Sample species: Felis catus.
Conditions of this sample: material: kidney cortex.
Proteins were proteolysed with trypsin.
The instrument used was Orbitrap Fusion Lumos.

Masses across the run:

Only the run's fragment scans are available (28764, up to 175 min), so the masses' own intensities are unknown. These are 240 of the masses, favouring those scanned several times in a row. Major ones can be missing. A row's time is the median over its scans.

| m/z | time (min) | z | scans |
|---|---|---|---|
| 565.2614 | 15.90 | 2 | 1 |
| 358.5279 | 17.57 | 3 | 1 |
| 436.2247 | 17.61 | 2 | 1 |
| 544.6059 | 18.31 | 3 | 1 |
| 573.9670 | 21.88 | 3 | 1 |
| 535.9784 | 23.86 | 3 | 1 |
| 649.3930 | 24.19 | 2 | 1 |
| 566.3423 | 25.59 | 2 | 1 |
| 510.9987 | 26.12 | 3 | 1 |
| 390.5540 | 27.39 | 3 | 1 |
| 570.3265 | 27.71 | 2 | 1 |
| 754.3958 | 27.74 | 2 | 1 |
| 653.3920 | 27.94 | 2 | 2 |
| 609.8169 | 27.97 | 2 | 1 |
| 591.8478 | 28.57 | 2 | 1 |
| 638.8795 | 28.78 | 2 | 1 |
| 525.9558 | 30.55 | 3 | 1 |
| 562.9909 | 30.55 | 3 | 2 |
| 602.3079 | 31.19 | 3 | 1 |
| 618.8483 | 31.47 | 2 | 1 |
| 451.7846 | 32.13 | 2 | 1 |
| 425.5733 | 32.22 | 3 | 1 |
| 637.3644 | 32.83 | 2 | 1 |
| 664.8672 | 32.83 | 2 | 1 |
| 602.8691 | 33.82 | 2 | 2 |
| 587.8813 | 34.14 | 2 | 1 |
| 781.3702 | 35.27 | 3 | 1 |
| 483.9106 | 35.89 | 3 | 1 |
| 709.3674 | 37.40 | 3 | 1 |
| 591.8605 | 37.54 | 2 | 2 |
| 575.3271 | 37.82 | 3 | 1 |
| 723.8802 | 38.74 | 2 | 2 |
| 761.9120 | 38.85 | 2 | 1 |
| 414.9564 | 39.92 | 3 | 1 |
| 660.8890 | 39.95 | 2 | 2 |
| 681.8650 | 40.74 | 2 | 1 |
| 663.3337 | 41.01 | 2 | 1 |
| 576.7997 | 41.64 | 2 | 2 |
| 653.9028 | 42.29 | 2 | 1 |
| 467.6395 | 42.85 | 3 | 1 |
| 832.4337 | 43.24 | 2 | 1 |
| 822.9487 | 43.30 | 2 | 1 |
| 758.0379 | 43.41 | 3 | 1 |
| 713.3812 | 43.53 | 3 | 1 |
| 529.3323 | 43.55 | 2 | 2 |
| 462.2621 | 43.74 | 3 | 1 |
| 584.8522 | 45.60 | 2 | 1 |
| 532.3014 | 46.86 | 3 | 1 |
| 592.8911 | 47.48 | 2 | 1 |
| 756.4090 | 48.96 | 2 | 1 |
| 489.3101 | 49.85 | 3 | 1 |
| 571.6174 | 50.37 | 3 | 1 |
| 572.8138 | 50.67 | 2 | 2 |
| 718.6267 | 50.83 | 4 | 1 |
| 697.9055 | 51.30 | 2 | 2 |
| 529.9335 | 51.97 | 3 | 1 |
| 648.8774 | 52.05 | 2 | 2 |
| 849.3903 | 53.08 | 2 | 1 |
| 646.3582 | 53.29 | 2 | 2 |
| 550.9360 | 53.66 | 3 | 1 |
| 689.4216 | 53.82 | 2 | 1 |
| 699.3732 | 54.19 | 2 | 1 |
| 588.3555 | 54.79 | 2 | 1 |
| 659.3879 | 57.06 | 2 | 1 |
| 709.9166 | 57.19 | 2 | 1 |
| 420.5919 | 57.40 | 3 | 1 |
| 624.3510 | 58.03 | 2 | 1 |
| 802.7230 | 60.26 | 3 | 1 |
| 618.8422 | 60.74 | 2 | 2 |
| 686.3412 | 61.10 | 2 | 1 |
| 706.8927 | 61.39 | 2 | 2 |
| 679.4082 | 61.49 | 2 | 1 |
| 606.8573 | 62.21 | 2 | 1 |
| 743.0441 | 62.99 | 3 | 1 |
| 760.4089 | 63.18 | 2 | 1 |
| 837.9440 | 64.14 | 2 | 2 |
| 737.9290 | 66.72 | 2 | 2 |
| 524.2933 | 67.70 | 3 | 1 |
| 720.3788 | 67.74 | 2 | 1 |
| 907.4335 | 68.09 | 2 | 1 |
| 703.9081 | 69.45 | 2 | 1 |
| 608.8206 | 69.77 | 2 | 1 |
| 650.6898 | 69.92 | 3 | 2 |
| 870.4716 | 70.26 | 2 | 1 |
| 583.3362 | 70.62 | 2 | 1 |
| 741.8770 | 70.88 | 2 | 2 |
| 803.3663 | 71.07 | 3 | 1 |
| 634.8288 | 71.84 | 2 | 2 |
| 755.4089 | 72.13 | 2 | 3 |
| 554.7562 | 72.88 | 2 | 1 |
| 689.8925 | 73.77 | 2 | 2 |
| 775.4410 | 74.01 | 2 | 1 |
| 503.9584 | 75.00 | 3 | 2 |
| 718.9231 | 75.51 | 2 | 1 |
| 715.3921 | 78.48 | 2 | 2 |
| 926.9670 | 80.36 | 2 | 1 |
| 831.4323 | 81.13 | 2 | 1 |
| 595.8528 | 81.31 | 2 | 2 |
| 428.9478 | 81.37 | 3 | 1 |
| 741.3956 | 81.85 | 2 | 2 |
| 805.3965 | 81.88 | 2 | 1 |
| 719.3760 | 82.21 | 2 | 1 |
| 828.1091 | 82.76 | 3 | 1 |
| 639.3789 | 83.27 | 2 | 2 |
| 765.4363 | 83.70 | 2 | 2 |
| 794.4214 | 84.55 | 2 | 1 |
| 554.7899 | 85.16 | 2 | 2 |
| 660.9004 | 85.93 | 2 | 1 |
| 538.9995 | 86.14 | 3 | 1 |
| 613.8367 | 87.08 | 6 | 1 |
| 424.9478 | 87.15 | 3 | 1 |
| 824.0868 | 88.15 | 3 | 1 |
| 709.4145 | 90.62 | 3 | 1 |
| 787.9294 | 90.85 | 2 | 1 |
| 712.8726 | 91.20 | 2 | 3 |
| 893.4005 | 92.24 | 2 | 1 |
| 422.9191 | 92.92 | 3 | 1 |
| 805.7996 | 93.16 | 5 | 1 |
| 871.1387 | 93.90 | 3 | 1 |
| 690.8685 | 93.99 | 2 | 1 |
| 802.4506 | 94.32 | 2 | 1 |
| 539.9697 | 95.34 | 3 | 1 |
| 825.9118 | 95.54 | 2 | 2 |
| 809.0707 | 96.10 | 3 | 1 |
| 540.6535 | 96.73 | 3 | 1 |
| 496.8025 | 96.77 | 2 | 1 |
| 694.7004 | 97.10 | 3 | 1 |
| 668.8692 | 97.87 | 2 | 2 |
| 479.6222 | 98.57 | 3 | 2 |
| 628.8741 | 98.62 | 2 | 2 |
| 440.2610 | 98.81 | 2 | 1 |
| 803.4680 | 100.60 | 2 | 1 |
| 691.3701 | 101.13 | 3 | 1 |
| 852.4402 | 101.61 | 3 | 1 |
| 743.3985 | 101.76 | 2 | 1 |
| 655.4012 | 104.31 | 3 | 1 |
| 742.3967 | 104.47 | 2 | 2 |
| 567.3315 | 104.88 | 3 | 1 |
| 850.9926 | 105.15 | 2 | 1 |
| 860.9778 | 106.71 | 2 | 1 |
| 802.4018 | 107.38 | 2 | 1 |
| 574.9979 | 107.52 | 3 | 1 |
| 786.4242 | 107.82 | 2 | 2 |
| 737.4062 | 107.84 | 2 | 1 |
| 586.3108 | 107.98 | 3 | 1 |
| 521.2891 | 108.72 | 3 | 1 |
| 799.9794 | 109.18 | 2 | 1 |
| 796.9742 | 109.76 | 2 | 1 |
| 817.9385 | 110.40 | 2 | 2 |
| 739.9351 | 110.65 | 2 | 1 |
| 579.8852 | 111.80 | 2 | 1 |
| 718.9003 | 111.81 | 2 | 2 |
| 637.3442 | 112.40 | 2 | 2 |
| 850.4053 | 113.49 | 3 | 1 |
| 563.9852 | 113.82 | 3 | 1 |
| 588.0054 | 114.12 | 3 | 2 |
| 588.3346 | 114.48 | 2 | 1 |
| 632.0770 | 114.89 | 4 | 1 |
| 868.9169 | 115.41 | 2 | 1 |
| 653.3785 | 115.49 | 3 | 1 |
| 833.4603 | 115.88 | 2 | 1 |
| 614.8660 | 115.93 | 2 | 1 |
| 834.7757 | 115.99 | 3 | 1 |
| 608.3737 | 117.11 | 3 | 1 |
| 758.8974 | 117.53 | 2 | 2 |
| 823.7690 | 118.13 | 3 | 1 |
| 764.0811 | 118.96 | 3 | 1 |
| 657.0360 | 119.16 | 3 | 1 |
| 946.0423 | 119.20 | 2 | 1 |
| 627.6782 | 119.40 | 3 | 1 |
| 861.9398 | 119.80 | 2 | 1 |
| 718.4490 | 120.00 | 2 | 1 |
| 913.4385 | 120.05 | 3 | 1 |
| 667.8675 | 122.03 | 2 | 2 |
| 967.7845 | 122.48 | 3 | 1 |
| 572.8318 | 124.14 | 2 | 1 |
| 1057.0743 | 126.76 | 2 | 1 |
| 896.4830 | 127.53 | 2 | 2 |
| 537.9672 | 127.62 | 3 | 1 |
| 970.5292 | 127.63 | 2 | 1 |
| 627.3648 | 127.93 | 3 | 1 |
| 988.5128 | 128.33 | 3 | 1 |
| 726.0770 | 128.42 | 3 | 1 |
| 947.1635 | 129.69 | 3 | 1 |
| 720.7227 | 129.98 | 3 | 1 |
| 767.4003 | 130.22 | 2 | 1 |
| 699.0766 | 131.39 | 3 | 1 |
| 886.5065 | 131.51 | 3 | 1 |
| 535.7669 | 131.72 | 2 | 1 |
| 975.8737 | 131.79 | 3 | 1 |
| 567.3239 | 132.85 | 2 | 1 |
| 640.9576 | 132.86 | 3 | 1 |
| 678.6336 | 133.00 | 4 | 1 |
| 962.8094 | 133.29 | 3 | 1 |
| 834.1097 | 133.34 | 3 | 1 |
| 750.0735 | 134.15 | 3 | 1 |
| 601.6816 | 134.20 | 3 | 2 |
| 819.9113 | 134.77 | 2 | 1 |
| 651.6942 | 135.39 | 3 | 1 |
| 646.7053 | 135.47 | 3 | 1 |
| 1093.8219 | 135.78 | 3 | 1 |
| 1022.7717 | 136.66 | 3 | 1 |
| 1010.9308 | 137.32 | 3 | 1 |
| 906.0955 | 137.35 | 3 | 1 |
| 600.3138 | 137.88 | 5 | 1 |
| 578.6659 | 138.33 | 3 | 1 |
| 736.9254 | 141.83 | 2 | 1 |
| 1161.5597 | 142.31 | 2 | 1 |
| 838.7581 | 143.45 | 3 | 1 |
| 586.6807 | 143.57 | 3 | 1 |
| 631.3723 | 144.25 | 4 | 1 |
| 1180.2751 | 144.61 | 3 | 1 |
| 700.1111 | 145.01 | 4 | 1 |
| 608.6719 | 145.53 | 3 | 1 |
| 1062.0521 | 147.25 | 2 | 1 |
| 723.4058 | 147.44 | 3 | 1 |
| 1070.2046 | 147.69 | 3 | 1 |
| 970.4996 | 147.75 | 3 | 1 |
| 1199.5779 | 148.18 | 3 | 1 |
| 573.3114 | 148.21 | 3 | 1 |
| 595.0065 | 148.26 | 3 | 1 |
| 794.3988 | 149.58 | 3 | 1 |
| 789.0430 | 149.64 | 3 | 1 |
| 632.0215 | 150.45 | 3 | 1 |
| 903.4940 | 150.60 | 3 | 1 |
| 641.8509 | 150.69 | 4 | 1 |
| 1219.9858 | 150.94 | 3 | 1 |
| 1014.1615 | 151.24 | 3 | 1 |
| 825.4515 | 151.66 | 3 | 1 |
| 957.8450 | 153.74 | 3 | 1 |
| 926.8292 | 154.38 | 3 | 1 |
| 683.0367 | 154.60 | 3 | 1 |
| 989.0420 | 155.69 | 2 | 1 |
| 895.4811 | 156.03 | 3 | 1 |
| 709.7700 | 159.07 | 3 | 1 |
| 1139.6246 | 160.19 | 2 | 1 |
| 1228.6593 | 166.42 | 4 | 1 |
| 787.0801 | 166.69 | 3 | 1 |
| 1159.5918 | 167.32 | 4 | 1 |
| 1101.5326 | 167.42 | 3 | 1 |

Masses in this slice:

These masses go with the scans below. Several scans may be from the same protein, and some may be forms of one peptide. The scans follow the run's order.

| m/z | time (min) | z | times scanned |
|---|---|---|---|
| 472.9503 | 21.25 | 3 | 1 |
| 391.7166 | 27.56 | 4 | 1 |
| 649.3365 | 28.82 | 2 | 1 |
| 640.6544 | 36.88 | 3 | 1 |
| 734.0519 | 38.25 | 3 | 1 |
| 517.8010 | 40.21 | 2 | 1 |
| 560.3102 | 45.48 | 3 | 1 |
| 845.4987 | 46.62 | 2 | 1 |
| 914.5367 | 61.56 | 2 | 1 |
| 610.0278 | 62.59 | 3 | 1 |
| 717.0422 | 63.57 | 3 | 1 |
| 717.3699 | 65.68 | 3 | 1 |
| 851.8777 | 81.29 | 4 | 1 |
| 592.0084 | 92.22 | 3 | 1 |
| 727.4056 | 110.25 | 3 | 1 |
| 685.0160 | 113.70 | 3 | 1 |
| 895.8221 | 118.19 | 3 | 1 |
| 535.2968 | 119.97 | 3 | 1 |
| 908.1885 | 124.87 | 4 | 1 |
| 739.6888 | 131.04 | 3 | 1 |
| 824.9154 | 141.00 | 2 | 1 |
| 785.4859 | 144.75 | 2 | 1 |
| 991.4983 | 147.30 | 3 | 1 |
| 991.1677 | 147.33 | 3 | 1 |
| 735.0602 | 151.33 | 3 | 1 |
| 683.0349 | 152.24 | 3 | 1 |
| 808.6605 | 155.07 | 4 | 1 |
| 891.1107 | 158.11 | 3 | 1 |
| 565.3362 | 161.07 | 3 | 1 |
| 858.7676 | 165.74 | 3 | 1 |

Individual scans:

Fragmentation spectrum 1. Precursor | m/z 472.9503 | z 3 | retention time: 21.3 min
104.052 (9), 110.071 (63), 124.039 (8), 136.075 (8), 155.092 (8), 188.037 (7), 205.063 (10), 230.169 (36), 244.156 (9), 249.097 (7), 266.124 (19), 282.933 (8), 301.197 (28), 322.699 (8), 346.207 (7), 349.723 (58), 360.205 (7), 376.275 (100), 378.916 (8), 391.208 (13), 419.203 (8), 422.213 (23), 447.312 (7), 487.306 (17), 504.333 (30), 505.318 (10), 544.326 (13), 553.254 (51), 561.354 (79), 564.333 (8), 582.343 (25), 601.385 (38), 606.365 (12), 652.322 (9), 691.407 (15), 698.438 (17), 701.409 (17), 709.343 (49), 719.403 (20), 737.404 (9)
Putative IDs:
1. (+229.16)-APPSHPPQK(+229.16) [0.99]
Assigned peaks:
- imm H, 110.071
- cleaved tag, 230.169
- y_2-NH3²⁺, 244.156
- y_3²⁺, 301.197
- y_4²⁺, 349.723
- b_5²⁺, 360.205
- y_1, 376.275
- PPSH internal, 419.203
- y_2-NH3, 487.306
- y_2, 504.333
- b_4-H2O, 564.333
- b_4, 582.343
- y_3, 601.385
- a_5, 691.407
- y_4, 698.438
- b_5, 719.403

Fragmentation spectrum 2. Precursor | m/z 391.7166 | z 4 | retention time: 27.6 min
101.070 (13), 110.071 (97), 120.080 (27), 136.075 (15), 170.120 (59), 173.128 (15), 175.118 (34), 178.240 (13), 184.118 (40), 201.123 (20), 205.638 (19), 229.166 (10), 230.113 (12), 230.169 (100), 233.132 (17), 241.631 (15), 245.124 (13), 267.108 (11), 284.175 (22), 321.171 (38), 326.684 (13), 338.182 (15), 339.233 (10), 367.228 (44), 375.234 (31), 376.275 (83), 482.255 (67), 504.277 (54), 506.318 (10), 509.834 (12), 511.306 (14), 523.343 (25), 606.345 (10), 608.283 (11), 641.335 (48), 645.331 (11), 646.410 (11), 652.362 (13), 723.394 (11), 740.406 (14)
Putative IDs:
1. (+229.16)-HDIGATVHELSR [0.99]
Assigned peaks:
- imm H, 110.071
- TV-CO internal, 173.128
- y_1, 175.118
- b_1²⁺, 184.118
- TV internal, 201.123
- GAT internal, 230.113
- cleaved tag, 230.169
- b_2²⁺, 241.631
- y_2-NH3, 245.124
- HE internal, 267.108
- y_5²⁺, 321.171
- b_4²⁺, 326.684
- TVH internal, 338.182
- a_1, 339.233
- b_1, 367.228
- y_3, 375.234
- b_2, 482.255
- y_4, 504.277
- y_5, 641.335
- b_4, 652.362
- b_5, 723.394
- y_6, 740.406

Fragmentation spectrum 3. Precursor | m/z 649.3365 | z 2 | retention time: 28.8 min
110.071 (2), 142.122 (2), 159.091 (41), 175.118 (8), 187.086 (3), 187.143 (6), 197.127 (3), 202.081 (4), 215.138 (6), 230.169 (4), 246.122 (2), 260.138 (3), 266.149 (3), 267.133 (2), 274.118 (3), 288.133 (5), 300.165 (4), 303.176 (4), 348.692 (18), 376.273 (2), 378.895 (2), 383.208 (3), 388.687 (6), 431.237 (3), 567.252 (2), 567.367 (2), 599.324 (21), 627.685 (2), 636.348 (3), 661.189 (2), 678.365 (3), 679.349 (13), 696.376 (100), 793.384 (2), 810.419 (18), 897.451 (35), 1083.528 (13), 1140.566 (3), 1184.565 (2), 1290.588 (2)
Putative IDs: unassigned

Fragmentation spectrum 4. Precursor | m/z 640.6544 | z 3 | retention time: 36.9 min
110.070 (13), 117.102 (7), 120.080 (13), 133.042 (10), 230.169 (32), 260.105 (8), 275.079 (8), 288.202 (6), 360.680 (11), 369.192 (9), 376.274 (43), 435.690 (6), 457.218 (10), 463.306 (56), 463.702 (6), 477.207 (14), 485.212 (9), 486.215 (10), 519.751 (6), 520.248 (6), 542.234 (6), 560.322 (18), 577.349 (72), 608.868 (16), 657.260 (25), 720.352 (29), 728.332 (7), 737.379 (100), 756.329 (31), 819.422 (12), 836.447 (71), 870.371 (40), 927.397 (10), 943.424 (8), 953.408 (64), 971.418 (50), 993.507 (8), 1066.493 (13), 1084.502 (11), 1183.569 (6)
Putative IDs:
1. FEAHGDVNTIVC(+57.02)NSK(+229.16) [0.99]
Assigned peaks:
- imm H, 110.070
- imm F, 120.080
- imm C(cam), 133.042
- cleaved tag, 230.169
- VC(+57.02) internal, 260.105
- C(+57.02)N internal, 275.079
- y_4-NH3²⁺, 360.680
- y_4²⁺, 369.192
- y_1, 376.274
- b_8²⁺, 435.690
- a_4, 457.218
- y_2, 463.306
- b_9-H2O²⁺, 477.207
- b_4, 485.212
- b_9²⁺, 486.215
- b_5, 542.234
- y_3-NH3, 560.322
- y_3, 577.349
- b_6, 657.260
- y_4-NH3, 720.352
- a_7, 728.332
- y_4, 737.379
- b_7, 756.329
- y_5-NH3, 819.422
- y_5, 836.447
- b_8, 870.371
- a_9, 943.424
- b_9-H2O, 953.408
- b_9, 971.418
- b_10-H2O, 1066.493
- b_10, 1084.502
- b_11, 1183.569

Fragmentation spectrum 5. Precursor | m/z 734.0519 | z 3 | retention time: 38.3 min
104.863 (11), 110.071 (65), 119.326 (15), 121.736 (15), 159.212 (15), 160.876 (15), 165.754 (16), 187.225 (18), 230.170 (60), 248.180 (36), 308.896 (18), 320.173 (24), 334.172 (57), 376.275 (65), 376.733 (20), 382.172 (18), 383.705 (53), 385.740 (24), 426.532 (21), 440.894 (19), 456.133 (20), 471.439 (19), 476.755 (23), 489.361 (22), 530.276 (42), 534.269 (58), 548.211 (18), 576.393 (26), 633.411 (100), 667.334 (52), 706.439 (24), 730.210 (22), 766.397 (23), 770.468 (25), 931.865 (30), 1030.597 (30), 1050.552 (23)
Putative IDs:
1. (+229.16)-GQDHVVSDFSEHGSLK(+229.16) [0.99]
Assigned peaks:
- imm H, 110.071
- cleaved tag, 230.170
- b_4²⁺, 334.172
- y_1, 376.275
- y_5-H2O²⁺, 376.733
- b_5²⁺, 383.705
- y_5²⁺, 385.740
- b_7²⁺, 476.755
- y_2, 489.361
- b_3, 530.276
- b_8²⁺, 534.269
- y_3, 576.393
- y_4, 633.411
- b_4, 667.334
- b_5, 766.397
- y_5, 770.468

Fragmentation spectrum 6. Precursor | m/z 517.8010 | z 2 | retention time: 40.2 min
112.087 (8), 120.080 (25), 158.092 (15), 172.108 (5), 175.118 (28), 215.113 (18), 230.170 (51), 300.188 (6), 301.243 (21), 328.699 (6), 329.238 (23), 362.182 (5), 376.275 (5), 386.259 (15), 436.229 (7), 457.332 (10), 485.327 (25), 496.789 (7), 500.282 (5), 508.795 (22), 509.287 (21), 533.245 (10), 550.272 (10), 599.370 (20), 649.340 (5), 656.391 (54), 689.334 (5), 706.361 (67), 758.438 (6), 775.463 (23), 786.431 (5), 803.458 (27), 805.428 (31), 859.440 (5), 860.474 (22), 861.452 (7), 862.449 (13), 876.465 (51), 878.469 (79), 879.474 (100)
Putative IDs:
1. (+229.16)-VGVNGFGR [0.99]
Assigned peaks:
- imm R-NH3, 112.087
- imm F, 120.080
- y_1-NH3, 158.092
- y_1, 175.118
- y_2-NH3, 215.113
- cleaved tag, 230.170
- a_1, 301.243
- b_1, 329.238
- y_3-NH3, 362.182
- b_2, 386.259
- y_4, 436.229
- a_3, 457.332
- b_3, 485.327
- prec-H2O²⁺, 508.795
- prec-NH3²⁺, 509.287
- y_5-NH3, 533.245
- y_5, 550.272
- b_4, 599.370
- y_6, 649.340
- b_5, 656.391
- y_7-NH3, 689.334
- y_7, 706.361
- a_6, 775.463
- b_6-NH3, 786.431
- b_6, 803.458
- b_7, 860.474

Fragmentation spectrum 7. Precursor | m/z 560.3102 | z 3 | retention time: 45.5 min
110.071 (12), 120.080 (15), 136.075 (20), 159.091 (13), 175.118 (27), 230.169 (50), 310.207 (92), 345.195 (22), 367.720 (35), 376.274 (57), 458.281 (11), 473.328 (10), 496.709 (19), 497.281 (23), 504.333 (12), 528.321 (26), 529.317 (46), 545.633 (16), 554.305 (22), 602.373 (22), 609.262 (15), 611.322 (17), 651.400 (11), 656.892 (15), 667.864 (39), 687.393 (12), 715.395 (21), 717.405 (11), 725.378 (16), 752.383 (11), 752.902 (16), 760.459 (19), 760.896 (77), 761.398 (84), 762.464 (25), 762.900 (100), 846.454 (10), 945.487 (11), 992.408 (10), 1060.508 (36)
Putative IDs:
1. (+229.16)-DIAWTEDSK(+229.16)R [0.99]
Assigned peaks:
- imm W, 159.091
- y_1, 175.118
- cleaved tag, 230.169
- y_3²⁺, 310.207
- b_1, 345.195
- y_4²⁺, 367.720
- b_2, 458.281
- b_3, 529.317
- prec-H2O³⁺, 554.305
- y_8²⁺, 611.322
- y_9²⁺, 667.864
- b_4, 715.395
- y_4-NH3, 717.405
- b_9²⁺, 752.902
- y_5-NH3, 846.454
- b_6, 945.487
- b_7, 1060.508

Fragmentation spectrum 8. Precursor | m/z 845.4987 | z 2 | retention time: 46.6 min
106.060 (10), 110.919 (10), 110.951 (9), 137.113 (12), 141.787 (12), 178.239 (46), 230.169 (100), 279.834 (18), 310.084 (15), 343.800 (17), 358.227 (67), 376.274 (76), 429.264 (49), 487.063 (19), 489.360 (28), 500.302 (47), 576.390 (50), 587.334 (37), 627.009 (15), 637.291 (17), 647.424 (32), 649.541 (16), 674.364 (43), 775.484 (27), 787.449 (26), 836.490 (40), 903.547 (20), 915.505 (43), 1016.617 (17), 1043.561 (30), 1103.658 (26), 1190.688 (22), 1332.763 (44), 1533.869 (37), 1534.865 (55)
Putative IDs:
1. (+229.16)-QAASSLQQASLK(+229.16) [0.99]
Assigned peaks:
- cleaved tag, 230.169
- b_1, 358.227
- y_1, 376.274
- b_2, 429.264
- y_2, 489.360
- b_3, 500.302
- y_3, 576.390
- b_4, 587.334
- y_4, 647.424
- b_5, 674.364
- y_5, 775.484
- b_6, 787.449
- prec-H2O²⁺, 836.490
- y_6, 903.547
- b_7, 915.505
- y_7, 1016.617
- b_8, 1043.561
- y_8, 1103.658
- y_9, 1190.688
- y_11, 1332.763

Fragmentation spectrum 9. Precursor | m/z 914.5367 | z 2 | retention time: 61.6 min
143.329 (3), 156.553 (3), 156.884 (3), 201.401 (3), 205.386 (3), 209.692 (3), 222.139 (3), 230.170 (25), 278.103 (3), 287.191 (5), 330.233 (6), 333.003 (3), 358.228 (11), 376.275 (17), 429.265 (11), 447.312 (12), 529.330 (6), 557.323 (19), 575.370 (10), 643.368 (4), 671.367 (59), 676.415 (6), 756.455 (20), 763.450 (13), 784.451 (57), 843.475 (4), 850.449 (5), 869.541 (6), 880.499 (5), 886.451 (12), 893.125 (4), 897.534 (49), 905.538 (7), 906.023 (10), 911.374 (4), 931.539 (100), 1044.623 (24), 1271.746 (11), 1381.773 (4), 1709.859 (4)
Putative IDs:
1. (+229.16)-GAAQNIIPASTGAAK(+229.16) [0.99]
Assigned peaks:
- cleaved tag, 230.170
- b_1, 287.191
- a_2, 330.233
- b_2, 358.228
- y_1, 376.275
- b_3, 429.265
- y_2, 447.312
- a_4, 529.330
- b_4, 557.323
- y_4, 575.370
- a_5, 643.368
- b_5, 671.367
- y_5, 676.415
- a_6, 756.455
- y_6, 763.450
- b_6, 784.451
- a_7, 869.541
- b_7-NH3, 880.499
- b_7, 897.534
- prec-H2O²⁺, 905.538
- prec-NH3²⁺, 906.023
- y_8, 931.539
- y_9, 1044.623
- y_11, 1271.746
- b_13, 1381.773

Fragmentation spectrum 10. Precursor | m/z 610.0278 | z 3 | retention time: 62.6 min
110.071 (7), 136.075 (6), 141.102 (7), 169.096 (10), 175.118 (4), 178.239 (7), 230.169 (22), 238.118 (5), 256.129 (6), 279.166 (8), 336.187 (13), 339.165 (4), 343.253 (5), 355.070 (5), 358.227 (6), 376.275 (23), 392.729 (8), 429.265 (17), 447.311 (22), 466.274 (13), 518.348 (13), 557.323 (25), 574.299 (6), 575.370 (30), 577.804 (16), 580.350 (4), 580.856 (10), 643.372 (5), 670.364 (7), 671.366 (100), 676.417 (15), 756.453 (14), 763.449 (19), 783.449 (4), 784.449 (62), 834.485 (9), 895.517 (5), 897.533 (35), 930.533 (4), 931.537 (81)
Same neutral mass as scan 9, in a different charge state. Shared peaks include scan 9's b_6, b_7, y_1, y_2, y_4, y_5, y_6 and y_8.
Putative IDs:
1. (+229.16)-GAAQNIIPASTGAAK(+229.16) [0.99]
Assigned peaks:
- PA-CO internal, 141.102
- PA internal, 169.096
- cleaved tag, 230.169
- PAS-H2O internal, 238.118
- PAS internal, 256.129
- b_2, 358.227
- y_1, 376.275
- b_3, 429.265
- y_2, 447.311
- y_8²⁺, 466.274
- y_3, 518.348
- b_4, 557.323
- y_4, 575.370
- a_5, 643.372
- b_5, 671.366
- y_5, 676.417
- a_6, 756.453
- y_6, 763.449
- b_6, 784.449
- y_7, 834.485
- b_7, 897.533
- y_8, 931.537

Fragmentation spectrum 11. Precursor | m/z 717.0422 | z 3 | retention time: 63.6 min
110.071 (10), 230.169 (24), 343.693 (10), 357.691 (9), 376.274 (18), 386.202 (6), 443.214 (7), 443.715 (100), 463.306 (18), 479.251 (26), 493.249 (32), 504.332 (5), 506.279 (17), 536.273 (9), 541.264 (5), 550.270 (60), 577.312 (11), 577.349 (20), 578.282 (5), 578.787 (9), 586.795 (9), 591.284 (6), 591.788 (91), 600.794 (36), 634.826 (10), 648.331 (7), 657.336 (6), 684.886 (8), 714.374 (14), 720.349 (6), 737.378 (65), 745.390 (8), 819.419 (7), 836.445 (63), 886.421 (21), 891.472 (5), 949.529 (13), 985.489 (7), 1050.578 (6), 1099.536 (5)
Compared with scan 4, this peptide measures about 229.16 Da heavier. Recurring here: scan 4's y_1, y_2, y_3, y_4 and y_5. Moved by the same mass, divided by the ion's charge: scan 4's b_4 to 714.374, b_6 to 886.421, b_7 to 985.489, b_8 to 1099.536, b_8²⁺ to 550.270.
Putative IDs:
1. (+229.16)-FEAHGDVNTIVC(+57.02)NSK(+229.16) [0.99]
Assigned peaks:
- imm H, 110.071
- cleaved tag, 230.169
- b_4²⁺, 357.691
- y_1, 376.274
- b_5²⁺, 386.202
- b_6²⁺, 443.715
- y_2, 463.306
- b_7²⁺, 493.249
- b_2, 506.279
- b_8-H2O²⁺, 541.264
- b_8²⁺, 550.270
- b_3, 577.312
- y_3, 577.349
- b_9-H2O²⁺, 591.788
- b_9²⁺, 600.794
- b_10-H2O²⁺, 648.331
- b_10²⁺, 657.336
- b_4, 714.374
- y_4-NH3, 720.349
- y_4, 737.378
- y_5-NH3, 819.419
- y_5, 836.445
- b_6, 886.421
- y_6, 949.529
- b_7, 985.489
- y_7, 1050.578
- b_8, 1099.536

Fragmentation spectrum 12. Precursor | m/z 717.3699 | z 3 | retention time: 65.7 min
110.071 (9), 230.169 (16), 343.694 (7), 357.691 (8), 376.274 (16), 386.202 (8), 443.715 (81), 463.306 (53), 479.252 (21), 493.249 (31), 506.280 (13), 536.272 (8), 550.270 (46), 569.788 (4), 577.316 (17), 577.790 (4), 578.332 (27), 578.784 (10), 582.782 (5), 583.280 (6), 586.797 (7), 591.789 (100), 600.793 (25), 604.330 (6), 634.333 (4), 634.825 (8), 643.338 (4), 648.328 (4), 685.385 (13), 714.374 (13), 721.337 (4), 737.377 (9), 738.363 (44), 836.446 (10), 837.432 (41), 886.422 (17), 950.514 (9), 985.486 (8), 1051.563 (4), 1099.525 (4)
Compared with scan 11, this peptide measures about 0.98 Da heavier. The peaks in common include that scan's b_6²⁺, b_7, b_7²⁺, b_8, b_8²⁺, b_9²⁺, y_1 and y_2. Moved by the same mass: that scan's y_3 to 578.332, y_4 to 738.363, y_5 to 837.432, y_6 to 950.514, y_7 to 1051.563.
Putative IDs:
1. (+229.16)-FEAHGDVNTIVC(+57.02)N(+0.98)SK(+229.16) [0.99]
Assigned peaks:
- imm H, 110.071
- cleaved tag, 230.169
- b_4²⁺, 357.691
- y_1, 376.274
- b_5²⁺, 386.202
- b_6²⁺, 443.715
- y_2, 463.306
- b_7²⁺, 493.249
- b_2, 506.280
- b_8²⁺, 550.270
- b_3, 577.316
- y_3, 578.332
- b_9-H2O²⁺, 591.789
- b_9²⁺, 600.793
- b_10-H2O²⁺, 648.328
- b_4, 714.374
- y_4-NH3, 721.337
- y_4, 738.363
- y_5, 837.432
- b_6, 886.422
- y_6, 950.514
- b_7, 985.486
- y_7, 1051.563
- b_8, 1099.525

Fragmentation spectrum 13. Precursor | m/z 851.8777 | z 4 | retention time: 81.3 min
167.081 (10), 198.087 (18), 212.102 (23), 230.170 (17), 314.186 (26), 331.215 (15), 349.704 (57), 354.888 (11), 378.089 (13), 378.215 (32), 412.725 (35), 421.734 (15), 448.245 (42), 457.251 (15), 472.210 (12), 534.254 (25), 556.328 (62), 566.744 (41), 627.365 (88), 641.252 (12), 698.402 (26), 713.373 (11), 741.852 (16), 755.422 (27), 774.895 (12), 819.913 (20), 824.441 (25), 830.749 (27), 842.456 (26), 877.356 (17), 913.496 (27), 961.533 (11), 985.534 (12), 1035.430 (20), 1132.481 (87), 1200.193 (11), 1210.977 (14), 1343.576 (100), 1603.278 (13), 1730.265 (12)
Putative IDs:
1. (+229.16)-TPGAAAGSAAGTADDGAC(+57.02)GC(+57.02)LPNPGTFEEC(+57.02)HR [0.90]
Assigned peaks:
- PN internal, 212.102
- cleaved tag, 230.170
- b_1, 331.215
- C(+57.02)GC(+57.02) internal, 378.089
- y_3, 472.210
- b_4, 556.328
- y_9²⁺, 566.744
- b_5, 627.365
- b_6, 698.402
- b_7, 755.422
- b_8-H2O, 824.441
- b_8, 842.456
- y_6, 877.356
- b_9, 913.496
- y_8, 1035.430
- y_9, 1132.481
- y_22²⁺, 1210.977
- y_11, 1343.576

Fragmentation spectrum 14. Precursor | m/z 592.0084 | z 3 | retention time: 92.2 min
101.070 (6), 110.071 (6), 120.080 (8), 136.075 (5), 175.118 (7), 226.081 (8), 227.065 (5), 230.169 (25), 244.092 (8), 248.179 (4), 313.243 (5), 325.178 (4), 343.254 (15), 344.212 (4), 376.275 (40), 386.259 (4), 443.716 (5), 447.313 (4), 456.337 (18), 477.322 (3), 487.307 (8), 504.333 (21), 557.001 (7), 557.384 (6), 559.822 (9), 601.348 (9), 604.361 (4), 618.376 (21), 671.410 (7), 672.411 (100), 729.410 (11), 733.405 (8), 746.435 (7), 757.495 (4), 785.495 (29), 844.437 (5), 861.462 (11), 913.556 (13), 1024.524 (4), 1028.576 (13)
Putative IDs:
1. (+229.16)-LITDLQDQNQK(+229.16) [0.99]
Assigned peaks:
- imm Q, 101.070
- cleaved tag, 230.169
- QD internal, 244.092
- b_1, 343.254
- y_1, 376.275
- b_2, 456.337
- y_2-NH3, 487.307
- y_2, 504.333
- b_3, 557.384
- y_3-NH3, 601.348
- y_3, 618.376
- b_4, 672.411
- y_4-NH3, 729.410
- y_4, 746.435
- a_5, 757.495
- b_5, 785.495
- y_5-NH3, 844.437
- y_5, 861.462
- b_6, 913.556
- b_7, 1028.576

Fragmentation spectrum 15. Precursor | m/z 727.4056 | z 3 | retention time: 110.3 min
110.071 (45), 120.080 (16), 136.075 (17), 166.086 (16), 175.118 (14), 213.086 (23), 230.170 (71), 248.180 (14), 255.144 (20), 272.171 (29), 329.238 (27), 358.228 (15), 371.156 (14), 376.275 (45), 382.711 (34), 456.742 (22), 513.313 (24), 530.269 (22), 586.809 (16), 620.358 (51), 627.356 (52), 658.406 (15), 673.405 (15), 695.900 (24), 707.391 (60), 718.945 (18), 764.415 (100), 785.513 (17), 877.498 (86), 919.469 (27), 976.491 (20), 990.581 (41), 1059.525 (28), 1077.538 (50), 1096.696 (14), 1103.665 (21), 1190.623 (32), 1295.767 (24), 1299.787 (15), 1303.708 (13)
Putative IDs:
1. (+229.16)-VYQSPDGTLLIHNLQPR [0.99]
Assigned peaks:
- imm H, 110.071
- imm Y, 136.075
- y_1, 175.118
- PD internal, 213.086
- cleaved tag, 230.170
- y_2-NH3, 255.144
- y_2, 272.171
- b_1, 329.238
- PDGT internal, 371.156
- y_6²⁺, 382.711
- y_4, 513.313
- b_3, 620.358
- y_5, 627.356
- b_4, 707.391
- y_6, 764.415
- y_7, 877.498
- b_6, 919.469
- b_7, 976.491
- y_8, 990.581
- b_8-H2O, 1059.525
- b_8, 1077.538
- y_9, 1103.665
- b_9, 1190.623
- b_10, 1303.708

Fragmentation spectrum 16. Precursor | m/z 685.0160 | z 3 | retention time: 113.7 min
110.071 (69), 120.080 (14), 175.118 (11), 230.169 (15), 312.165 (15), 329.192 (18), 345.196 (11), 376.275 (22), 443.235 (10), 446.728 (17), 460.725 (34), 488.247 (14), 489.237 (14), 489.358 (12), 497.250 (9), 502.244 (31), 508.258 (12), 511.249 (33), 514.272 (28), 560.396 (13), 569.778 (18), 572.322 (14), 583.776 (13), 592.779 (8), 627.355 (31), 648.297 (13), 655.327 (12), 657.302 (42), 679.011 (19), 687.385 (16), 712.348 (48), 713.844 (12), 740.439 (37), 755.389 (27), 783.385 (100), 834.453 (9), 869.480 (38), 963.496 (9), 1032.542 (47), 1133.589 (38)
Putative IDs:
1. (+229.16)-DYFGAHTYELLANPGR [0.99]
Assigned peaks:
- imm H, 110.071
- imm F, 120.080
- y_1, 175.118
- cleaved tag, 230.169
- y_3-NH3, 312.165
- y_3, 329.192
- b_1, 345.196
- y_4, 443.235
- b_6²⁺, 460.725
- y_5-NH3, 497.250
- b_7-H2O²⁺, 502.244
- b_2, 508.258
- b_7²⁺, 511.249
- y_5, 514.272
- b_8-H2O²⁺, 583.776
- b_8²⁺, 592.779
- y_6, 627.355
- b_9-H2O²⁺, 648.297
- b_3, 655.327
- b_9²⁺, 657.302
- prec-H2O³⁺, 679.011
- b_4, 712.348
- b_10²⁺, 713.844
- y_7, 740.439
- a_5, 755.389
- b_5, 783.385
- y_8, 869.480
- y_9, 1032.542
- y_10, 1133.589

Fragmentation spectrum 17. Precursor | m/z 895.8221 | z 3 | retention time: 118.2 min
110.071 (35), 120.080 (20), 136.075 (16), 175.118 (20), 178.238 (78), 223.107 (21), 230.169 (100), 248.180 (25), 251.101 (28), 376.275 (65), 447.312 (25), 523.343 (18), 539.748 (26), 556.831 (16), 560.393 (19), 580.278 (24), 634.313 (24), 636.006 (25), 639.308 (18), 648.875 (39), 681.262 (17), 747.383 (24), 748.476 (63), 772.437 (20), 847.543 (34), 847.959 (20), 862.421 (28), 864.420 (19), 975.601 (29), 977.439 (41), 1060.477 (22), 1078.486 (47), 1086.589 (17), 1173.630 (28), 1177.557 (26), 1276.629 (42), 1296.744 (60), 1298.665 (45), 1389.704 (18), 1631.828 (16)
Putative IDs:
1. (+229.16)-DSAMIDDTVVIPSHQVSTLAK(+229.16) [0.99]
Assigned peaks:
- imm H, 110.071
- cleaved tag, 230.169
- y_1, 376.275
- y_2, 447.312
- y_8²⁺, 556.831
- y_3, 560.393
- b_4, 634.313
- y_10²⁺, 648.875
- b_5, 747.383
- y_5, 748.476
- y_6, 847.543
- b_6, 862.421
- y_7, 975.601
- b_7, 977.439
- b_8-H2O, 1060.477
- b_8, 1078.486
- b_9, 1177.557
- b_10, 1276.629
- y_10, 1296.744
- b_11, 1389.704

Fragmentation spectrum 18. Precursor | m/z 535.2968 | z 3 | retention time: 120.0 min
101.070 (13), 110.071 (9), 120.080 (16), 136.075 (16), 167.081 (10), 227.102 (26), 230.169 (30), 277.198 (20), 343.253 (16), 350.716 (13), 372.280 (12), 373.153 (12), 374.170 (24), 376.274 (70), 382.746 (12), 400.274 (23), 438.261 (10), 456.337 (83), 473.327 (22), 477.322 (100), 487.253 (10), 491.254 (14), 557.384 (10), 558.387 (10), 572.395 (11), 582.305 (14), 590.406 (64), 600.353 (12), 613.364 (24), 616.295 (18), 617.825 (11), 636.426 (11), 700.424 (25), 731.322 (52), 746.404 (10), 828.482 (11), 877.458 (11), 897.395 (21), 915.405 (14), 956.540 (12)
Putative IDs:
1. PEFLEDPSVLTK(+229.16) [0.99]
Assigned peaks:
- imm F, 120.080
- b_2, 227.102
- cleaved tag, 230.169
- b_3, 374.170
- y_1, 376.274
- y_2, 477.322
- b_4, 487.253
- y_3-H2O, 572.395
- y_3, 590.406
- b_5, 616.295
- b_6, 731.322
- b_8-H2O, 897.395
- b_8, 915.405

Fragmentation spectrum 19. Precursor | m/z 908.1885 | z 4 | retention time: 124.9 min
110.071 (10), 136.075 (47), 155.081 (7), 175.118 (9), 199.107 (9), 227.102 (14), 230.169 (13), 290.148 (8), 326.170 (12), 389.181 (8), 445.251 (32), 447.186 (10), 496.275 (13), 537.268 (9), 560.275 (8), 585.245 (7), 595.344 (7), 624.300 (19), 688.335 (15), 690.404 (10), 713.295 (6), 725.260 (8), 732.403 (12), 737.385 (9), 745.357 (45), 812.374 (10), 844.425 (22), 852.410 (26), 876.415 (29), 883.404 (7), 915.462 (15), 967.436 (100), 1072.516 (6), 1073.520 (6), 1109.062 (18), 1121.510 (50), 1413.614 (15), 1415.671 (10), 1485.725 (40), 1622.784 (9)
Putative IDs:
1. (+229.16)-C(+57.02)FSIDDPGYEPEVVAVHPSGETVAVGGADGNVR [0.99]
Assigned peaks:
- imm H, 110.071
- imm Y, 136.075
- PG internal, 155.081
- y_1, 175.118
- EP-CO internal, 199.107
- EP internal, 227.102
- cleaved tag, 230.169
- PEV internal, 326.170
- y_4, 445.251
- PGYE internal, 447.186
- PEVVA internal, 496.275
- b_2, 537.268
- y_5, 560.275
- PEVVAV internal, 595.344
- b_3, 624.300
- y_7, 688.335
- b_4, 737.385
- y_8, 745.357
- y_9, 844.425
- b_5, 852.410
- y_10, 915.462
- b_6, 967.436
- y_23²⁺, 1109.062
- b_8, 1121.510
- b_10, 1413.614
- y_16, 1485.725
- y_17, 1622.784

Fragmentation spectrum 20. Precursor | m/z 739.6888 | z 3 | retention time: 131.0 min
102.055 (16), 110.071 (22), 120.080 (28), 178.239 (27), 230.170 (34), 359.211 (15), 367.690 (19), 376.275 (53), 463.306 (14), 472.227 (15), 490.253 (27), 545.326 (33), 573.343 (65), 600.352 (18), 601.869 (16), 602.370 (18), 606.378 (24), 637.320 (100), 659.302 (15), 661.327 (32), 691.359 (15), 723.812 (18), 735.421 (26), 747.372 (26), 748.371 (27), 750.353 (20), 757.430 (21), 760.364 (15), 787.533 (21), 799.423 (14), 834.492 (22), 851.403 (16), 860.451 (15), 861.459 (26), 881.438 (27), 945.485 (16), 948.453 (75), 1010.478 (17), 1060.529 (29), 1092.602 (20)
Putative IDs:
1. (+229.16)-EMFPFEASTPTGISASC(+57.02)R [0.90]
Assigned peaks:
- imm E, 102.055
- imm F, 120.080
- cleaved tag, 230.170
- b_1, 359.211
- b_2, 490.253
- b_3, 637.320
- y_7, 750.353
- y_8, 851.403
- b_5, 881.438
- y_9, 948.453
- b_6, 1010.478
Probable second peptide in the scan: (+229.16)-ELTPSSTDNFVEFM(+15.99)K(+229.16), 3+, precursor 740.38. Ions: y_1 376.275, b_3 573.343, b_5 757.430, y_4 799.423, b_8 1060.529

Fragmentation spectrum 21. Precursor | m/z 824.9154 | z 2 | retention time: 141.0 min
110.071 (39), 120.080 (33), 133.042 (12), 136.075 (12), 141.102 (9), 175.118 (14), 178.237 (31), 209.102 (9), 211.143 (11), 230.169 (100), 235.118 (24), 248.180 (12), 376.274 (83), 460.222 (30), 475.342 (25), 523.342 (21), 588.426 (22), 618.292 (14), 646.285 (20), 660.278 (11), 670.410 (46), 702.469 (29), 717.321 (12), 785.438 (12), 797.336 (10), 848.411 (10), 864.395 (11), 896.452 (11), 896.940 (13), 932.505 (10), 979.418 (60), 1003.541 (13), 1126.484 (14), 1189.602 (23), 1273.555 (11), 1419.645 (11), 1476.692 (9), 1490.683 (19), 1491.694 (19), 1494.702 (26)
Putative IDs:
1. (+229.16)-DDGEAFDFFK(+229.16) [0.99]
Assigned peaks:
- imm F, 120.080
- cleaved tag, 230.169
- y_1, 376.274
- b_2, 460.222
- y_2, 523.342
- a_4, 618.292
- b_4, 646.285
- y_3, 670.410
- b_5, 717.321
- y_4, 785.438
- b_6, 864.395
- y_5, 932.505
- b_7, 979.418
- y_6, 1003.541
- b_8, 1126.484
- y_8, 1189.602
- b_9, 1273.555

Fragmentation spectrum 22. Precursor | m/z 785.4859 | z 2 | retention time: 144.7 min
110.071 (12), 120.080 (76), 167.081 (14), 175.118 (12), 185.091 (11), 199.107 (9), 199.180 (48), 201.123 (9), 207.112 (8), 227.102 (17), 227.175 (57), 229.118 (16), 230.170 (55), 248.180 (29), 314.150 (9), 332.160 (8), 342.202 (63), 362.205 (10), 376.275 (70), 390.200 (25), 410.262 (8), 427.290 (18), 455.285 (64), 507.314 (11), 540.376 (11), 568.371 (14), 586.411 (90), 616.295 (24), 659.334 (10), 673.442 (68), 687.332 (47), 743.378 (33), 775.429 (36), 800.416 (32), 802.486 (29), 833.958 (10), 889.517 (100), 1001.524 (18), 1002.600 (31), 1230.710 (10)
Putative IDs:
1. IILDLISESPIK(+229.16) [0.99]
Assigned peaks:
- SP-H2O internal, 167.081
- SP internal, 185.091
- a_2, 199.180
- IS internal, 201.123
- b_2, 227.175
- LD internal, 229.118
- cleaved tag, 230.170
- ILD internal, 342.202
- y_1, 376.275
- a_4, 427.290
- b_4, 455.285
- a_5, 540.376
- b_5, 568.371
- y_3, 586.411
- y_4, 673.442
- y_5, 802.486
- y_6, 889.517
- y_7, 1002.600
- y_9, 1230.710

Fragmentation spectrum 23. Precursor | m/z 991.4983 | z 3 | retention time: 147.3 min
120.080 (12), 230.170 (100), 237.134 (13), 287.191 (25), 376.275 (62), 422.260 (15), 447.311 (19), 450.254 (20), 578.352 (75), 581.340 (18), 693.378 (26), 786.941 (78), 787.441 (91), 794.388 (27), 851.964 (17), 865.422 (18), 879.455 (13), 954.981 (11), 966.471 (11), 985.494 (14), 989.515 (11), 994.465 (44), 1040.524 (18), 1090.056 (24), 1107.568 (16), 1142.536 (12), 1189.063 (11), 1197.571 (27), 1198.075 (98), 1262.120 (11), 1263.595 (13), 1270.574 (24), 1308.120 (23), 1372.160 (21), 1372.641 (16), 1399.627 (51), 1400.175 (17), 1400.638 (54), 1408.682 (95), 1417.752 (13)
Putative IDs:
1. (+229.16)-GYGGTEAEFEEPRVIDLWDMAK(+229.16) isolated at M+1 [0.65]
2. (+229.16)-GYGGTEAEFEEPR(+0.98)VIDLWDMAK(+229.16) [0.05]
3. something unlisted [0.30]
The 1 Da shift has two readings: isotope or deamidation.
Assigned peaks, taking the likeliest candidate:
- imm F, 120.080
- cleaved tag, 230.170
- b_1, 287.191
- y_1, 376.275
- a_2, 422.260
- y_2, 447.311
- b_2, 450.254
- y_3, 578.352
- PRVID internal, 581.340
- y_4, 693.378
- y_11²⁺, 786.941
- y_11²⁺ iso1, 787.441
- b_6, 794.388
- b_7, 865.422
- y_5, 879.455
- a_8, 966.471
- prec-NH3³⁺, 985.494
- y_14²⁺, 989.515
- b_8, 994.465
- y_7, 1107.568
- b_19-NH3²⁺, 1189.063
- b_19²⁺, 1197.571
- b_19²⁺ iso1, 1198.075
- b_10, 1270.574
- b_11, 1399.627
- b_11 iso1, 1400.638

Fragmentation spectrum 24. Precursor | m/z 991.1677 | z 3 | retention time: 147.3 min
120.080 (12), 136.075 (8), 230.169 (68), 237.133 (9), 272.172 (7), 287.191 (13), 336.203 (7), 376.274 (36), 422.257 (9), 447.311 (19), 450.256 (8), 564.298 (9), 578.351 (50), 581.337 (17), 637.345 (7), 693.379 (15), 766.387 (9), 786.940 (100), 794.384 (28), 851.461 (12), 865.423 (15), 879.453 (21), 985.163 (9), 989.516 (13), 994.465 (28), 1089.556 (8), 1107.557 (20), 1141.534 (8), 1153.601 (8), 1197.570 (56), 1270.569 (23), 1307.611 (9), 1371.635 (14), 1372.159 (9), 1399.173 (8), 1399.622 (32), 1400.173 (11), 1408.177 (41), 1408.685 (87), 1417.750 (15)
Putative IDs:
1. (+229.16)-GYGGTEAEFEEPRVIDLWDMAK(+229.16) [0.99]
Assigned peaks:
- imm F, 120.080
- imm Y, 136.075
- cleaved tag, 230.169
- b_1, 287.191
- y_1, 376.274
- a_2, 422.257
- y_2, 447.311
- b_2, 450.256
- b_4, 564.298
- y_3, 578.351
- PRVID internal, 581.337
- y_4, 693.379
- a_6, 766.387
- y_11²⁺, 786.940
- b_6, 794.384
- y_12²⁺, 851.461
- b_7, 865.423
- y_5, 879.453
- prec-H2O³⁺, 985.163
- y_14²⁺, 989.516
- b_8, 994.465
- y_16²⁺, 1089.556
- y_7, 1107.557
- b_9, 1141.534
- b_19²⁺, 1197.570
- b_10, 1270.569
- b_11, 1399.622

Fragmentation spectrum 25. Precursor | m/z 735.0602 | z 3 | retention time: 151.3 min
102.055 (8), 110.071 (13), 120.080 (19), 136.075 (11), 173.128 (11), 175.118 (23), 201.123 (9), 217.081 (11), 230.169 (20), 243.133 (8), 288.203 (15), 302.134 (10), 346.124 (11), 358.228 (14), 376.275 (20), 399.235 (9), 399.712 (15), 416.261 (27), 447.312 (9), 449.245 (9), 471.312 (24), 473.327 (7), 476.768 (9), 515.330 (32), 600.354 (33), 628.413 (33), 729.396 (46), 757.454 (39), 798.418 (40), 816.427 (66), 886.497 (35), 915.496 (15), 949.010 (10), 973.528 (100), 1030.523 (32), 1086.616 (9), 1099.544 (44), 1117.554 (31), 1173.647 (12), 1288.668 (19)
Putative IDs:
1. (+229.16)-QLEESVDSLSEELVQLR [0.99]
Assigned peaks:
- imm E, 102.055
- SL-CO internal, 173.128
- y_1, 175.118
- SL internal, 201.123
- ES internal, 217.081
- cleaved tag, 230.169
- LE internal, 243.133
- y_2, 288.203
- SVD internal, 302.134
- EES internal, 346.124
- b_1, 358.228
- y_3-NH3, 399.235
- y_3, 416.261
- b_2, 471.312
- y_4, 515.330
- b_3, 600.354
- y_5, 628.413
- b_4, 729.396
- y_6, 757.454
- b_5-H2O, 798.418
- b_5, 816.427
- y_7, 886.497
- b_6, 915.496
- y_8, 973.528
- b_7, 1030.523
- y_9, 1086.616
- b_8-H2O, 1099.544
- b_8, 1117.554
- y_10, 1173.647
- y_11, 1288.668

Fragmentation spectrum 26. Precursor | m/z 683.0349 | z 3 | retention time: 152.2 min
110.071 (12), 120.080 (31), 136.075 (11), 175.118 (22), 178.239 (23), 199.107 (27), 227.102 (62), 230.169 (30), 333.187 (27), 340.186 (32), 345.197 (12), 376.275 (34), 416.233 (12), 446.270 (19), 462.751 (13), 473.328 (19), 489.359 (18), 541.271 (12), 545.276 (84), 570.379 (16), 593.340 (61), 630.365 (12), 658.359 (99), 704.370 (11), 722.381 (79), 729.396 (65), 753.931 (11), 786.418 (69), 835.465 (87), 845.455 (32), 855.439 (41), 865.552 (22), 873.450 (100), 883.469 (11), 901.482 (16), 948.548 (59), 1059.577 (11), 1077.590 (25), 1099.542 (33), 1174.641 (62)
Putative IDs:
1. (+229.16)-DAELAGSPELLEFLGTR [0.99]
Assigned peaks:
- imm F, 120.080
- y_1, 175.118
- PE-CO internal, 199.107
- PE internal, 227.102
- cleaved tag, 230.169
- y_3, 333.187
- PEL internal, 340.186
- b_1, 345.197
- b_2, 416.233
- y_4, 446.270
- b_3, 545.276
- y_5, 593.340
- a_4, 630.365
- b_4, 658.359
- y_6-H2O, 704.370
- y_6, 722.381
- b_5, 729.396
- b_6, 786.418
- y_7, 835.465
- a_7, 845.455
- b_7-H2O, 855.439
- b_7, 873.450
- y_8, 948.548
- y_9-H2O, 1059.577
- y_9, 1077.590
- b_9, 1099.542
- y_10, 1174.641

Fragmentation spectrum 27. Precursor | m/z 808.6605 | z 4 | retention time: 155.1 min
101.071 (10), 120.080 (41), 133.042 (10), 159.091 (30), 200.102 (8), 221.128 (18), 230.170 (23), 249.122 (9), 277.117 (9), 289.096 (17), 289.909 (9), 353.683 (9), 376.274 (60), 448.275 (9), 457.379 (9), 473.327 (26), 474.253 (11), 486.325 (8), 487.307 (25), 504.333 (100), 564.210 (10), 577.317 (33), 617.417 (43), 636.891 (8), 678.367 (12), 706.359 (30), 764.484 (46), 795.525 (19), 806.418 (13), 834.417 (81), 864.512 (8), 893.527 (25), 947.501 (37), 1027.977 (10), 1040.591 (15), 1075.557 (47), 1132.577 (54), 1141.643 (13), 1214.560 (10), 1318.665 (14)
Putative IDs:
1. (+229.16)-AFEEQLQGWC(+57.02)QAAGEGVTFEFIQK(+229.16) [0.99]
Assigned peaks:
- imm Q, 101.071
- imm F, 120.080
- imm C(cam), 133.042
- imm W, 159.091
- QA internal, 200.102
- TF-CO internal, 221.128
- cleaved tag, 230.170
- TF internal, 249.122
- FE internal, 277.117
- C(+57.02)Q internal, 289.096
- y_1, 376.274
- b_2, 448.275
- y_2-H2O, 486.325
- y_2-NH3, 487.307
- y_2, 504.333
- b_3, 577.317
- y_3, 617.417
- a_4, 678.367
- b_4, 706.359
- y_4, 764.484
- a_5, 806.418
- b_5, 834.417
- y_5, 893.527
- b_6, 947.501
- y_6, 1040.591
- b_7, 1075.557
- b_8, 1132.577
- y_7, 1141.643
- b_9, 1318.665

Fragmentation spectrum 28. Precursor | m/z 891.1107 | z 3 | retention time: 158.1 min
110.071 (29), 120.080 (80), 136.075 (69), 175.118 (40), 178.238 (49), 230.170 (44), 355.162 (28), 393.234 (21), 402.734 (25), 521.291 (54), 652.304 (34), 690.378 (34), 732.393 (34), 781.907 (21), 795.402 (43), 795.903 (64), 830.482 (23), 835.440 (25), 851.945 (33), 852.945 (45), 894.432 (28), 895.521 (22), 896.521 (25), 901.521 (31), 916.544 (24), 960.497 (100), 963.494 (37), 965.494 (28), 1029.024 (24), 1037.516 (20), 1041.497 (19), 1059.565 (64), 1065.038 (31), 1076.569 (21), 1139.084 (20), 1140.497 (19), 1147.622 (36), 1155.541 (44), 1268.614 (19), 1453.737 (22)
Putative IDs:
1. (+229.16)-YQPNIDVQESINFLESEFNR [0.99]
Assigned peaks:
- imm F, 120.080
- imm Y, 136.075
- y_1, 175.118
- cleaved tag, 230.170
- b_1, 393.234
- b_2, 521.291
- y_5, 652.304
- b_4, 732.393
- y_7, 894.432
- b_6, 960.497
- y_8, 1041.497
- b_7, 1059.565
- y_9, 1155.541
- y_10, 1268.614

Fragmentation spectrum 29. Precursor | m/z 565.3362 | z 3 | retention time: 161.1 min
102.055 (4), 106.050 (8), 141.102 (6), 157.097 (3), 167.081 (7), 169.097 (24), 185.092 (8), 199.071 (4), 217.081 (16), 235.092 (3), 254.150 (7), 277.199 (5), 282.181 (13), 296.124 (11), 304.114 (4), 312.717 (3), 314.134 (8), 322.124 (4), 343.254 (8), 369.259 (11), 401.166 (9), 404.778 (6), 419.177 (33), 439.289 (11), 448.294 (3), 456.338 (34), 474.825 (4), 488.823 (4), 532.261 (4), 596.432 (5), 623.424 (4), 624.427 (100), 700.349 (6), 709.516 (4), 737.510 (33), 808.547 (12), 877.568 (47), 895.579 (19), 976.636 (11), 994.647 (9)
Putative IDs:
1. (+229.16)-LLPALASVPALPSES [0.99]
Assigned peaks:
- imm E, 102.055
- y_1, 106.050
- PA-CO internal, 141.102
- PS-CO internal, 157.097
- PS-H2O internal, 167.081
- PA internal, 169.097
- PS internal, 185.092
- y_2-H2O, 217.081
- y_2, 235.092
- LPA internal, 282.181
- PSE-H2O internal, 296.124
- y_3-H2O, 304.114
- PSE internal, 314.134
- y_3, 322.124
- b_1, 343.254
- y_4-H2O, 401.166
- y_4, 419.177
- b_2, 456.338
- y_5, 532.261
- a_4, 596.432
- b_4, 624.427
- y_7, 700.349
- a_5, 709.516
- b_5, 737.510
- b_6, 808.547
- b_7-H2O, 877.568
- b_7, 895.579
- b_8-H2O, 976.636
- b_8, 994.647

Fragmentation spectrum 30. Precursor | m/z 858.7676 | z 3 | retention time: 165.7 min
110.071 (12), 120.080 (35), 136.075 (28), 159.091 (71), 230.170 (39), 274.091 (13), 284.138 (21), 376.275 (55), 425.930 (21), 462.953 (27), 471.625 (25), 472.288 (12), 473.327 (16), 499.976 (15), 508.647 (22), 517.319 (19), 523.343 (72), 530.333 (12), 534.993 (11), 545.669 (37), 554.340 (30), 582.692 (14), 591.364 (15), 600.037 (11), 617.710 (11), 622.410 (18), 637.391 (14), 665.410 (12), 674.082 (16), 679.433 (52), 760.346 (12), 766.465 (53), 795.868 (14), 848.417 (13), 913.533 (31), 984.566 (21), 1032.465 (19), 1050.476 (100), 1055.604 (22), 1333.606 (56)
Putative IDs:
1. (+229.16)-VTSTN(+0.98)DSDPWWAAFSGVFK(+229.16) [0.95]
Assigned peaks:
- imm F, 120.080
- imm W, 159.091
- cleaved tag, 230.170
- PW internal, 284.138
- y_1, 376.275
- b_3, 517.319
- y_2, 523.343
- y_3, 622.410
- y_4, 679.433
- y_5, 766.465
- b_6, 848.417
- y_6, 913.533
- y_7, 984.566
- b_8-H2O, 1032.465
- b_8, 1050.476
- y_8, 1055.604
- b_10, 1333.606

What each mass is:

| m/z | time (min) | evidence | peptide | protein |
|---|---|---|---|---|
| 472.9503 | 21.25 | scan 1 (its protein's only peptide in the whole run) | (+229.16)-APPSHPPQK(+229.16) | CAP2 (rests on one peptide) |
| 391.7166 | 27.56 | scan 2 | (+229.16)-HDIGATVHELSR | PAH |
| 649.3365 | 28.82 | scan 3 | unlabelled | - |
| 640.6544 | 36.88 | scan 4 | FEAHGDVNTIVC(+57.02)NSK(+229.16) | LGALS1 |
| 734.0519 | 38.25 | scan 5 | (+229.16)-GQDHVVSDFSEHGSLK(+229.16) | ALDH18A1 |
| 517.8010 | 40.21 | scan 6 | (+229.16)-VGVNGFGR | GAPDH |
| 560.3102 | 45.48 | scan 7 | (+229.16)-DIAWTEDSK(+229.16)R | WDR1 |
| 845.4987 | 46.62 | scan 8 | (+229.16)-QAASSLQQASLK(+229.16) | HSPA9 |
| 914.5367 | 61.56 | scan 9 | (+229.16)-GAAQNIIPASTGAAK(+229.16) | GAPDH |
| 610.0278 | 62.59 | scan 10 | (+229.16)-GAAQNIIPASTGAAK(+229.16) | GAPDH |
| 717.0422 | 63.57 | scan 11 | (+229.16)-FEAHGDVNTIVC(+57.02)NSK(+229.16) | LGALS1 |
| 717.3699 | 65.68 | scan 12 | (+229.16)-FEAHGDVNTIVC(+57.02)N(+0.98)SK(+229.16) | LGALS1 |
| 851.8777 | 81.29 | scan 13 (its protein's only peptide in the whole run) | (+229.16)-TPGAAAGSAAGTADDGAC(+57.02)GC(+57.02)LPNPGTFEEC(+57.02)HR | TOMM40 (rests on one peptide) |
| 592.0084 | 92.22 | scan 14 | (+229.16)-LITDLQDQNQK(+229.16) | KIF5B |
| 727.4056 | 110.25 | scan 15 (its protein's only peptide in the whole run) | (+229.16)-VYQSPDGTLLIHNLQPR | PAPLN (rests on one peptide) |
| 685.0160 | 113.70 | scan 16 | (+229.16)-DYFGAHTYELLANPGR | PGD |
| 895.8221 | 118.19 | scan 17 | (+229.16)-DSAMIDDTVVIPSHQVSTLAK(+229.16) | ANK2 |
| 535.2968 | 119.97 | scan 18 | PEFLEDPSVLTK(+229.16) | TMPO |
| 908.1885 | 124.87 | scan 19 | (+229.16)-C(+57.02)FSIDDPGYEPEVVAVHPSGETVAVGGADGNVR | WDR1 |
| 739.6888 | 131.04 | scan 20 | (+229.16)-EMFPFEASTPTGISASC(+57.02)R | TMPO |
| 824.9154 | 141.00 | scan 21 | (+229.16)-DDGEAFDFFK(+229.16) | HS1BP3 |
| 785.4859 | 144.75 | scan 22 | IILDLISESPIK(+229.16) | HNRNPK |
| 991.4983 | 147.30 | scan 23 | (+229.16)-GYGGTEAEFEEPRVIDLWDMAK(+229.16) isolated at M+1 (uncertain) | LRPAP1, if the peptide is right |
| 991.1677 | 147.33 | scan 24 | (+229.16)-GYGGTEAEFEEPRVIDLWDMAK(+229.16) | LRPAP1 |
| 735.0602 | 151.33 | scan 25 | (+229.16)-QLEESVDSLSEELVQLR | KIF5B |
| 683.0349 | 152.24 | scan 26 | (+229.16)-DAELAGSPELLEFLGTR | HS1BP3 |
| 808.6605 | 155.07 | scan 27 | (+229.16)-AFEEQLQGWC(+57.02)QAAGEGVTFEFIQK(+229.16) | GFUS |
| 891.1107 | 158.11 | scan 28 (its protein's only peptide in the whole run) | (+229.16)-YQPNIDVQESINFLESEFNR | CD109 (rests on one peptide) |
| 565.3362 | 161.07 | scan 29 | (+229.16)-LLPALASVPALPSES | GFUS |
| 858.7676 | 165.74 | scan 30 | (+229.16)-VTSTN(+0.98)DSDPWWAAFSGVFK(+229.16) | GFUS |

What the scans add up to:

- Scans 6, 9 and 10: 2 peptides of Glyceraldehyde-3-phosphate dehydrogenase (GAPDH, Q9N2D5). These scans cover residues 4-11 and 199-213 of its 333 residues.
- Scans 7 and 19: 2 peptides of WD repeat domain 1 (WDR1, A0ABI7ZXA9). These scans cover residues 107-116 and 438-470 of its 606 residues.
- Scans 14 and 25: 2 peptides of Kinesin-like protein (KIF5B, A0ABI7ZCV5). These scans cover residues 659-675 and 729-739 of its 928 residues.
- Scans 18 and 20: 2 peptides of Thymopoietin (TMPO, A0ABI7Z763). These scans cover residues 2-13 and 315-332 of its 422 residues.
- Scans 21 and 26: 2 peptides of PX domain-containing protein (HS1BP3, A0ABI7X2Y6). These scans cover residues 122-138 and 161-170 of its 385 residues.
- Scans 27, 29 and 30: 3 peptides of N-acyl-aliphatic-L-amino acid amidohydrolase (GFUS, A0ABI8A0W7). These scans cover residues 335-358, 364-382 and 444-458 of its 458 residues.